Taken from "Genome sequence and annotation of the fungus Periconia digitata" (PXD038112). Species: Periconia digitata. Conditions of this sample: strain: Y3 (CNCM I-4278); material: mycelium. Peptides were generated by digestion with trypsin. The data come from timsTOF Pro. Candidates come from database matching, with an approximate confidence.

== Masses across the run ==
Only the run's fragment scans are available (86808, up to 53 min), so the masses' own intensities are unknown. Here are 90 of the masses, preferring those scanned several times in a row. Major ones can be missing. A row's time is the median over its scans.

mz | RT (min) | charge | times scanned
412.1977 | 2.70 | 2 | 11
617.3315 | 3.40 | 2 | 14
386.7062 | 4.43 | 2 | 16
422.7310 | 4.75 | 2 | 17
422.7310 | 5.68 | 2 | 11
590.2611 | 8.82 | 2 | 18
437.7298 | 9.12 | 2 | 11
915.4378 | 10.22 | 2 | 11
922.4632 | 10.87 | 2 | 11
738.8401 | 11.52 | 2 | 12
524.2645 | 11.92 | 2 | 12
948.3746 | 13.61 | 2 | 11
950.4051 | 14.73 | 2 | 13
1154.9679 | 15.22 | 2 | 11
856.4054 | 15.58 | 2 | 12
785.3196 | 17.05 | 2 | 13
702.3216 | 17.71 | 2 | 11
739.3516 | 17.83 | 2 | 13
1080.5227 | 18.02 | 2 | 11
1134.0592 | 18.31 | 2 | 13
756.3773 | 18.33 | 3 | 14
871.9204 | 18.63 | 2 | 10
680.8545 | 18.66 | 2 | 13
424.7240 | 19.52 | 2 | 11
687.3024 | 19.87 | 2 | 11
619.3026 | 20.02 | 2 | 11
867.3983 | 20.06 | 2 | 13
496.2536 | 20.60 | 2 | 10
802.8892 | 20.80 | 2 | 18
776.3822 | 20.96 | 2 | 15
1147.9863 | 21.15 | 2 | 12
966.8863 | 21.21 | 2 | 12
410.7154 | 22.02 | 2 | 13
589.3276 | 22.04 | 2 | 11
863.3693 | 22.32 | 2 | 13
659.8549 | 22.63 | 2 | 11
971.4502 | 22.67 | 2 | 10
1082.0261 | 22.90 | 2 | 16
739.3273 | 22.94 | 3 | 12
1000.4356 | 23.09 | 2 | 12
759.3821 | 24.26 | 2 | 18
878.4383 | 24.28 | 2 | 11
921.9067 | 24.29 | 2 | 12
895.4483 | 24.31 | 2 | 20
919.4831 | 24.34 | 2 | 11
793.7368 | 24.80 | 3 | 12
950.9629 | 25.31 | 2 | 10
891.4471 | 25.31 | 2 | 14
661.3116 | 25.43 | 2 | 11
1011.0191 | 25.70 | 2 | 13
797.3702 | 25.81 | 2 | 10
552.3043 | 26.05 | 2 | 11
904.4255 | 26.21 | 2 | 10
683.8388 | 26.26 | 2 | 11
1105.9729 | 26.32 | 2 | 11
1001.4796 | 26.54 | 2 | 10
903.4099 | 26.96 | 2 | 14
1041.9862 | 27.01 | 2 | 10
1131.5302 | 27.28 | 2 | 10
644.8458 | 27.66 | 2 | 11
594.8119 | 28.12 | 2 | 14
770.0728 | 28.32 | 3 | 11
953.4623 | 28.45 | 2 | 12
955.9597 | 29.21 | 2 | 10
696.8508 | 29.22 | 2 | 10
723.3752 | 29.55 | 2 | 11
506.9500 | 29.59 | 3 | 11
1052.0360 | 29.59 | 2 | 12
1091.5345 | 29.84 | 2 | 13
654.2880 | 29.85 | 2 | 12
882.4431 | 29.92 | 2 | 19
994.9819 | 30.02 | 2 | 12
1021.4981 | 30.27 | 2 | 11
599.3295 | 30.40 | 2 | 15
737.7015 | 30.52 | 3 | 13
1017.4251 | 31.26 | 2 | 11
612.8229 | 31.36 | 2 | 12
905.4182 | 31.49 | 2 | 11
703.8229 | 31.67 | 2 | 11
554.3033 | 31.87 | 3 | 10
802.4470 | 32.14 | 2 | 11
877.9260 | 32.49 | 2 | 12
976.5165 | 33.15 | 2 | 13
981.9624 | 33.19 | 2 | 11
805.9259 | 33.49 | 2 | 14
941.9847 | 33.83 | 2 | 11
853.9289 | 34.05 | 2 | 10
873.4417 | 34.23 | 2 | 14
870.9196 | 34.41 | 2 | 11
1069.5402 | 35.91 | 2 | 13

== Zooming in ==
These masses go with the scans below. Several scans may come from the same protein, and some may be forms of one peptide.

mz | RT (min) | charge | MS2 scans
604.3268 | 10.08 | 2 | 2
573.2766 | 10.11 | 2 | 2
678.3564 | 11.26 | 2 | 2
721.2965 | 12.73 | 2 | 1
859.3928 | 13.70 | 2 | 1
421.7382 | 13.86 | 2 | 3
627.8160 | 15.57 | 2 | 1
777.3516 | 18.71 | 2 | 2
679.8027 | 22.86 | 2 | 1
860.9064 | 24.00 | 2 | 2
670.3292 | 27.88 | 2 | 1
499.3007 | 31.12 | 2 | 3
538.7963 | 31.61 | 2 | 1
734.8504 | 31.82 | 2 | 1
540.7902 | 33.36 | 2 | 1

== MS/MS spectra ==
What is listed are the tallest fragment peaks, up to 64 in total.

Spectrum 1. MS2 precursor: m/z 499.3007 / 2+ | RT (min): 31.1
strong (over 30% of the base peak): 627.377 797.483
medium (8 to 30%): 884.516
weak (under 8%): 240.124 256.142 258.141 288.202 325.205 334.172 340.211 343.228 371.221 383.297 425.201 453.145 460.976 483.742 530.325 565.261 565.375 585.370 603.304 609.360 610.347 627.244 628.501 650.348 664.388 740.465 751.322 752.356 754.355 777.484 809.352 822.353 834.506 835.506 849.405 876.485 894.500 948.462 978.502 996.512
Peptide call: LSGIPLELR
Estimated confidence: 99%
Identified fragments:
y2: 288.20
y4: 530.33
y5: 627.38
y6: 740.47
y7: 797.48
y8: 884.52
b3: 258.14
b4: 371.22
y5-H2O: 609.36
y5-NH3: 610.35

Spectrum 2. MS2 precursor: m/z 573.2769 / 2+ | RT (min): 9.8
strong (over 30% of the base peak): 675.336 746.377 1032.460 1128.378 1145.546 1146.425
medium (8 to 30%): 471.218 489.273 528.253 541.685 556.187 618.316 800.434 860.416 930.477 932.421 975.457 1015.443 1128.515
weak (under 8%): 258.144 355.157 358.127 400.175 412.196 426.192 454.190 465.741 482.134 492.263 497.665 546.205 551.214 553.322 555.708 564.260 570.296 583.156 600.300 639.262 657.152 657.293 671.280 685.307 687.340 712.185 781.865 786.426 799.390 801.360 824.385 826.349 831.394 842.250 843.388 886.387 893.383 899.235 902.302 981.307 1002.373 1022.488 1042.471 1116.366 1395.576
Peptide call: IGDNAGEGGVTR
Estimated confidence: 99%
Identified fragments:
y5: 489.27
y6: 618.32
y7: 675.34
y8: 746.38
y9: 860.42
y10: 975.46
y11: 1032.46
b4: 400.18
b5: 471.22
b7: 657.29
y6-H2O: 600.30
y9-NH3: 843.39
y11-NH3: 1015.44
b5-NH3: 454.19
b7-H2O: 639.26
a3: 258.14
precursor: 1145.55

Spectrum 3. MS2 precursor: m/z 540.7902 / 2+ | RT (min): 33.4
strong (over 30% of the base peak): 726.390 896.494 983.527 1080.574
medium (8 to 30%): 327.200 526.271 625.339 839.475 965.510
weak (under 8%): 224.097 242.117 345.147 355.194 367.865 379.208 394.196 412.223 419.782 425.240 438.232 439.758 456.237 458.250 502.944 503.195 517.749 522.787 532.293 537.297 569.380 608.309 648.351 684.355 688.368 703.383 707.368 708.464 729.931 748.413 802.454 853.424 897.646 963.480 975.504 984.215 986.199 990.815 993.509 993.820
Peptide call: PSGLTVFFGR
Estimated confidence: 99%
Identified fragments:
y3: 379.21
y4: 526.27
y5: 625.34
y6: 726.39
y7: 839.48
y8: 896.49
y9: 983.53
b3: 242.12
b4: 355.19
b5: 456.24
y5-NH3: 608.31
y9-H2O: 965.51
b5-H2O: 438.23
b6-H2O: 537.30
a4: 327.20
precursor: 1080.57

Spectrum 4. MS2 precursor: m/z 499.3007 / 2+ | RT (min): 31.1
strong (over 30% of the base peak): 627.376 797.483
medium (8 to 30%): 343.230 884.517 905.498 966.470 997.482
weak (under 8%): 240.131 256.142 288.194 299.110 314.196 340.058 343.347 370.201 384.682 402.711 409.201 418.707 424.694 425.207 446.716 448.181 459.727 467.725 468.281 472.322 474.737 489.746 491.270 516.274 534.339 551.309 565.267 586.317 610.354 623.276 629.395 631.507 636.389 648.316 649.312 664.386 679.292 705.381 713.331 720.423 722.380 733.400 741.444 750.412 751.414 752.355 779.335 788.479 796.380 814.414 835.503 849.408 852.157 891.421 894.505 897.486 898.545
The same precursor as scan 1 and at about the same time. Recurring here: that scan's y5, y7 and y8.
Peptide call: LSGIPLELR
Estimated confidence: 90%
Identified fragments:
y5: 627.38
y5^2: 314.20
y7: 797.48
y8: 884.52
b5: 468.28
y5-NH3: 610.35
b3-H2O: 240.13

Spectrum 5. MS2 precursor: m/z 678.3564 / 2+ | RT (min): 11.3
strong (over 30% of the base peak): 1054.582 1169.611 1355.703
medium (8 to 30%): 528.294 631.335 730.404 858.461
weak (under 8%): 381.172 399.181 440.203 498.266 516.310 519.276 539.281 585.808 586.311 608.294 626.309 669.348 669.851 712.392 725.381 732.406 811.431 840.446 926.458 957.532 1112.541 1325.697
Peptide call: SVDPVQVDGSKPK
Estimated confidence: 99%
Identified fragments:
y5: 516.31
y6: 631.34
y7: 730.40
y8: 858.46
y9: 957.53
y10: 1054.58
y11: 1169.61
b4: 399.18
b6: 626.31
b7: 725.38
b11: 1112.54
y7-H2O: 712.39
y8-H2O: 840.45
y10-NH3^2: 519.28
b4-H2O: 381.17
b6-H2O: 608.29
precursor-H2O^2: 669.35
precursor-NH3^2: 669.85
precursor: 1355.70
PVQVD internal: 539.28

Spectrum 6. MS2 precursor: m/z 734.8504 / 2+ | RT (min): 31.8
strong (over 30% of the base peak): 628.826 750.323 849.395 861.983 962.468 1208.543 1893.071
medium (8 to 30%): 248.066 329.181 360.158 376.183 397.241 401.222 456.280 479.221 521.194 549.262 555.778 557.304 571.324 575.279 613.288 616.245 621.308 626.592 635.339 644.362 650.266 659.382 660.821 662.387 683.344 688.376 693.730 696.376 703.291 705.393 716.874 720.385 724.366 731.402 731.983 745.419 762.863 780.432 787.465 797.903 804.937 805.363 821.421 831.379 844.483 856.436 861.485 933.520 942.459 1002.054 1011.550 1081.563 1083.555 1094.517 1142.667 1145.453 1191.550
Peptide call: FIDMIVTEEESR
Estimated confidence: 90%
Identified fragments:
y6: 750.32
y7: 849.40
y8: 962.47
y10: 1208.54
b3: 376.18
y7-H2O: 831.38
IDM internal: 360.16

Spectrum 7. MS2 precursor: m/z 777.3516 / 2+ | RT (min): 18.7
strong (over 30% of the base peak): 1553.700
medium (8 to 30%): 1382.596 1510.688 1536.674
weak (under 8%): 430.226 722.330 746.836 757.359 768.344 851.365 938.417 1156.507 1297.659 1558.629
Peptide call: QGLM(+15.99)C(+57.02)NADTTLEGK
Estimated confidence: 35%
Could also be: other (prob. 65%)
Identified fragments:
precursor-H2O^2: 768.34
precursor: 1553.70

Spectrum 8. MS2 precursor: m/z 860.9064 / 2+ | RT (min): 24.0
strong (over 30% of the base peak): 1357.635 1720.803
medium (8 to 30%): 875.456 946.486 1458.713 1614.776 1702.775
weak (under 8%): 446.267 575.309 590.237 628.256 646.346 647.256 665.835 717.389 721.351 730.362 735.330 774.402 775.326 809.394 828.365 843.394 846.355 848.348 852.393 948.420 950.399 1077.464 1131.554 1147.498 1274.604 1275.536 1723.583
Peptide call: FDTPEGQATGAAELTGR
Estimated confidence: 99%
Identified fragments:
y4: 446.27
y5: 575.31
y6: 646.35
y7: 717.39
y8: 774.40
y9: 875.46
y10: 946.49
y12: 1131.55
y14: 1357.64
y15: 1458.71
b5: 590.24
b6: 647.26
b7: 775.33
b8: 846.36
b13: 1275.54
y15-NH3^2: 721.35
precursor-NH3^2: 852.39
precursor: 1720.80

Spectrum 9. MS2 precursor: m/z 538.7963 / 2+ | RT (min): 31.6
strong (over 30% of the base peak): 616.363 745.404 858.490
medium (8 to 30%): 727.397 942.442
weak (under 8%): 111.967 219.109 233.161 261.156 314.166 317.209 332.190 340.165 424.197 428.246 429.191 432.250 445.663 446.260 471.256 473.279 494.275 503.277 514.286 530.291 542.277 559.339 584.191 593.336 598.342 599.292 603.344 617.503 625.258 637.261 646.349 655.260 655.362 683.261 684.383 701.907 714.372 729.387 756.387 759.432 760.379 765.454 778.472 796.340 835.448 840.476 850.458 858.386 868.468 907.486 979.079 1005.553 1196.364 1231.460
Peptide call: AFIEGLEIGK
Estimated confidence: 99%
Identified fragments:
y4: 446.26
y5: 559.34
y6: 616.36
y7: 745.40
y8: 858.49
y9: 1005.55
y9^2: 503.28
b2: 219.11
b3: 332.19
b7: 760.38
y4-H2O: 428.25
y6-H2O: 598.34
y7-H2O: 727.40
y8-H2O: 840.48
y9-H2O^2: 494.28
precursor-NH3^2: 530.29
FI-CO internal: 233.16
FI internal: 261.16
EGLE internal: 429.19

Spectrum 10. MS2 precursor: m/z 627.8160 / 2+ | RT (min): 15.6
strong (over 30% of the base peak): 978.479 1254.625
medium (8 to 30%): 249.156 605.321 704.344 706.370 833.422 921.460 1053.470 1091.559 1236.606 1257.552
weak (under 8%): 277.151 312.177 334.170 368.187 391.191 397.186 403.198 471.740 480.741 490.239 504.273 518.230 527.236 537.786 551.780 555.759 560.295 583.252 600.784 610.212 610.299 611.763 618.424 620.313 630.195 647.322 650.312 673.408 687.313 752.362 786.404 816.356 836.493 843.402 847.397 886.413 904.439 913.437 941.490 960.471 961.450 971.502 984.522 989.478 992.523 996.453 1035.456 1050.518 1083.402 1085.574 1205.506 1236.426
Peptide call: YLGSQTTITDR
Estimated confidence: 99%
Identified fragments:
y3: 391.19
y4: 504.27
y5: 605.32
y6: 706.37
y8: 921.46
y9: 978.48
y10: 1091.56
b2: 277.15
b3: 334.17
b6: 650.31
y8-NH3: 904.44
y9-H2O: 960.47
y9-NH3: 961.45
y9-H2O^2: 480.74
b4-H2O: 403.20
a2: 249.16
precursor: 1254.63

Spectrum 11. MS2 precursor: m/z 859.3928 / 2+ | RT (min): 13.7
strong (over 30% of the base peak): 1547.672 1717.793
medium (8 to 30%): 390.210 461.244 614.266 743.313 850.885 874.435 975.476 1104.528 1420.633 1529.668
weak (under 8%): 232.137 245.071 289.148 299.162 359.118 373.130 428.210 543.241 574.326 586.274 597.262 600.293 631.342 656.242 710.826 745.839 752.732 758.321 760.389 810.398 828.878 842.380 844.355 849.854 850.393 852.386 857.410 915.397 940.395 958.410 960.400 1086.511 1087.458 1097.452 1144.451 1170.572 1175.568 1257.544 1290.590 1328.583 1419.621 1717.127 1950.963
Peptide call: AVQEDAETNEGIATGGR
Estimated confidence: 99%
Identified fragments:
y2: 232.14
y4: 390.21
y5: 461.24
y6: 574.33
y7: 631.34
y8: 760.39
y9: 874.44
y10: 975.48
y11: 1104.53
y12: 1175.57
y13: 1290.59
y14: 1419.62
y15: 1547.67
b4: 428.21
b5: 543.24
b6: 614.27
b7: 743.31
b8: 844.36
b9: 958.41
b10: 1087.46
b11: 1144.45
b12: 1257.54
b13: 1328.58
y9-NH3: 857.41
y11-H2O: 1086.51
y15-H2O: 1529.67
b6-NH3: 597.26
b9-H2O: 940.40
a6: 586.27
precursor-H2O^2: 850.39
precursor-NH3^2: 850.89
precursor: 1717.79
QED internal: 373.13

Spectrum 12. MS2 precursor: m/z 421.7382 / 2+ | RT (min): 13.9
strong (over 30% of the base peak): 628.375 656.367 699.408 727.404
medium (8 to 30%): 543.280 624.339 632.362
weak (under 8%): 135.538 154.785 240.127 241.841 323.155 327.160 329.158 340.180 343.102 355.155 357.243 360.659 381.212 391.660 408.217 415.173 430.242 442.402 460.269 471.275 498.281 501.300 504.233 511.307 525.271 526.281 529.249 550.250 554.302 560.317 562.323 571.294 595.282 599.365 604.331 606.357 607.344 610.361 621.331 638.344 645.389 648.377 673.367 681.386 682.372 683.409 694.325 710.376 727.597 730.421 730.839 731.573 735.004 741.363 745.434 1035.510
Peptide call: unassigned

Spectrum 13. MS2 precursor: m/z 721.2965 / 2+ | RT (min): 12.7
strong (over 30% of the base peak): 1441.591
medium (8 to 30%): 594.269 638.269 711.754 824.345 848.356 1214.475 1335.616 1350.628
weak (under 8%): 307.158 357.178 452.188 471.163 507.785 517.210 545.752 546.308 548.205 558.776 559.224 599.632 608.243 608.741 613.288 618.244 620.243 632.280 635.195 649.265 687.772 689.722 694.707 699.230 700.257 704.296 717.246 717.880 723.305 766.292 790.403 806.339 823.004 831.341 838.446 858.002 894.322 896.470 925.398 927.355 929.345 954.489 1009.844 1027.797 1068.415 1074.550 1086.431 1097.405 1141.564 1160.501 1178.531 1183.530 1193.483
Peptide call: GGLEC(+57.02)TTEGSSMGR
Estimated confidence: 90%
Identified fragments:
y6: 594.27
y7: 723.31
y8: 824.35
y9: 925.40
y11: 1214.48
b4: 357.18
b5: 517.21
b6: 618.24
b8: 848.36
y8-H2O: 806.34
y10-NH3: 1068.42

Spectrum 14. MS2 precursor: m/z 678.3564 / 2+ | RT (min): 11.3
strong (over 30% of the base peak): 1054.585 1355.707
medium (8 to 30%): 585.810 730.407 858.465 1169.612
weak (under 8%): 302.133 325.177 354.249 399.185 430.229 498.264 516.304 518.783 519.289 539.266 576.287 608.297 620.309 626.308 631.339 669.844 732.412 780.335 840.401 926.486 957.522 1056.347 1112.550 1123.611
Same precursor as scan 5 and at about the same time. The peaks in common include that scan's b11, y5, y6, y7, y8, y9, y10 and y11.
Peptide call: SVDPVQVDGSKPK
Estimated confidence: 99%
Identified fragments:
y5: 516.30
y6: 631.34
y7: 730.41
y8: 858.47
y9: 957.52
y10: 1054.59
y11: 1169.61
b3: 302.13
b4: 399.19
b6: 626.31
b8: 840.40
b11: 1112.55
y3-H2O: 354.25
y10-H2O^2: 518.78
y10-NH3^2: 519.29
b6-H2O: 608.30
precursor-NH3^2: 669.84
precursor: 1355.71

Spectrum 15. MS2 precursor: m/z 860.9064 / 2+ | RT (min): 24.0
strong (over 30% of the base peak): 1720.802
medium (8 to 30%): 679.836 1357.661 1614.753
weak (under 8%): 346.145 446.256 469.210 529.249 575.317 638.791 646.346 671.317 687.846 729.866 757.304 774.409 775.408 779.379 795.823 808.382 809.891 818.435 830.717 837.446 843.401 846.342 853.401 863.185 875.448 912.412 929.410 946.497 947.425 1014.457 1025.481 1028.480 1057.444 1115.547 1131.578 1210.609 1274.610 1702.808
Same precursor as scan 8 and at about the same time. Shared peaks include scan 8's y5, y6, y8, y9, y10, y12 and y14.
Peptide call: FDTPEGQATGAAELTGR
Estimated confidence: 99%
Identified fragments:
y5: 575.32
y6: 646.35
y8: 774.41
y9: 875.45
y10: 946.50
y12: 1131.58
y14: 1357.66
y15^2: 729.87
b9: 947.43
b3-H2O: 346.15
b7-H2O: 757.30
b9-H2O: 929.41
b11-H2O: 1057.44

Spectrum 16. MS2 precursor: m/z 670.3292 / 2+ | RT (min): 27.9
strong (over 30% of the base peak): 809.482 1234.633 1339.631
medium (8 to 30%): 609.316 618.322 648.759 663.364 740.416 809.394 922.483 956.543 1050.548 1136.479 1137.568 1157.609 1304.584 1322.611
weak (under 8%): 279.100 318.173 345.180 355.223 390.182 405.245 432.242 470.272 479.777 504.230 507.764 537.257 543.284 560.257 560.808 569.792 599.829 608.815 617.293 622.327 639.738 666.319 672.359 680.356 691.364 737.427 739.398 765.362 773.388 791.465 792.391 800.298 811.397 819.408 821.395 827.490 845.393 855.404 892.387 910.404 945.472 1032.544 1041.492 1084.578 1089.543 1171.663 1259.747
Peptide call: unassigned

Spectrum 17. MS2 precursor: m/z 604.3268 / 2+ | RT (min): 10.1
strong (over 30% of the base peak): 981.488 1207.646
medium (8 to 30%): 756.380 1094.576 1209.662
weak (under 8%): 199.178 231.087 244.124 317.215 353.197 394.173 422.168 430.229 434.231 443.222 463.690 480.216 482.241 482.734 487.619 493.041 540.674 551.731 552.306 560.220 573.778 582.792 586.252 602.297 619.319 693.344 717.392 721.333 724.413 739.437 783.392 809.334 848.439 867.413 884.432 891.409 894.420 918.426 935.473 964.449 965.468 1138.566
Peptide call: ILPQHQMVNK
Estimated confidence: 99%
Identified fragments:
y5: 619.32
y6: 756.38
y7: 884.43
y8: 981.49
y9: 1094.58
b6: 717.39
b7: 848.44
y2-NH3: 244.12
y5-NH3: 602.30
y7-NH3: 867.41
y8-NH3: 964.45
y8-NH3^2: 482.73
a2: 199.18
precursor: 1207.65

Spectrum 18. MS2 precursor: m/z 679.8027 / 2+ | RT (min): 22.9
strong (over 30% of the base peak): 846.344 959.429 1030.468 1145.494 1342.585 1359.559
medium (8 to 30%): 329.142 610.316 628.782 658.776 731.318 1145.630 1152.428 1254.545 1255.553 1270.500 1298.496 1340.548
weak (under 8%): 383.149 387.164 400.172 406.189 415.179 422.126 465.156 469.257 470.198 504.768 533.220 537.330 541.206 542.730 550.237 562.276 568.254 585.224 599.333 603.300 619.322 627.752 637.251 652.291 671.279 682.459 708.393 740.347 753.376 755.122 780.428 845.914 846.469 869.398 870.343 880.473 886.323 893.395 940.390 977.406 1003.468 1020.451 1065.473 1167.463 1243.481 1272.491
Peptide call: NVDAIDYYEEK
Estimated confidence: 99%
Identified fragments:
y4: 568.25
y5: 731.32
y6: 846.34
y7: 959.43
y8: 1030.47
y9: 1145.49
b3: 329.14
b4-NH3: 383.15
DAID internal: 415.18

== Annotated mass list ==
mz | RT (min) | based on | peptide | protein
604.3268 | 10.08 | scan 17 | ILPQHQMVNK | Serine aminopeptidase S33 domain-containing protein (A0A9W4UI44)
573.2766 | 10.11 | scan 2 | IGDNAGEGGVTR | Serine aminopeptidase S33 domain-containing protein (A0A9W4UI44)
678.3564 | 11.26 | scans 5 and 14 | SVDPVQVDGSKPK | Serine aminopeptidase S33 domain-containing protein (A0A9W4UI44)
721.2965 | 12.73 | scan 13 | GGLEC(+57.02)TTEGSSMGR | N-acetyltransferase domain-containing protein (A0A9W4UA44)
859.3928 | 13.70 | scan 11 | AVQEDAETNEGIATGGR | F-box domain-containing protein (A0A9W4USR8)
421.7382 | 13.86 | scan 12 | no label | -
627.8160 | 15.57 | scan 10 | YLGSQTTITDR | F-box domain-containing protein (A0A9W4USR8)
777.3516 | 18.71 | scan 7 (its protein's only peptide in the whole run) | QGLM(+15.99)C(+57.02)NADTTLEGK (only a guess) | Oxidase ustYa (A0A9W4XGT9), if the peptide is right (rests on one peptide)
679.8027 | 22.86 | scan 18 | NVDAIDYYEEK | F-box domain-containing protein (A0A9W4USR8)
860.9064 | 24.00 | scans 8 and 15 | FDTPEGQATGAAELTGR | N-acetyltransferase domain-containing protein (A0A9W4UA44)
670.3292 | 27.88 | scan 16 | no label | -
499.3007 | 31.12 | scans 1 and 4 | LSGIPLELR | F-box domain-containing protein (A0A9W4USR8)
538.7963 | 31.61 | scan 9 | AFIEGLEIGK | F-box domain-containing protein (A0A9W4USR8)
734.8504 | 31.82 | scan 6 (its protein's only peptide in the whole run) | FIDMIVTEEESR | HECT-type E3 ubiquitin transferase (A0A9W4XG30) (rests on one peptide)
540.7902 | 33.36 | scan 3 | PSGLTVFFGR | Serine aminopeptidase S33 domain-containing protein (A0A9W4UI44)

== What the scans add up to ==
- Scans 1, 4, 9, 10, 11 and 18: 5 peptides of F-box domain-containing protein (PDIGIT_LOCUS14856, A0A9W4USR8). These scans cover residues 322-332, 336-344, 351-360, 466-476 and 879-895 of its 1628 residues.
- Scans 2, 3, 5, 14 and 17: 4 peptides of Serine aminopeptidase S33 domain-containing protein (PDIGIT_LOCUS10074, A0A9W4UI44). These scans cover residues 43-52, 57-66, 114-125 and 189-201 of its 202 residues.
- Scans 8, 13 and 15: 2 peptides of N-acetyltransferase domain-containing protein (PDIGIT_LOCUS5486, A0A9W4UA44). These scans cover residues 42-58 and 189-202 of its 247 residues.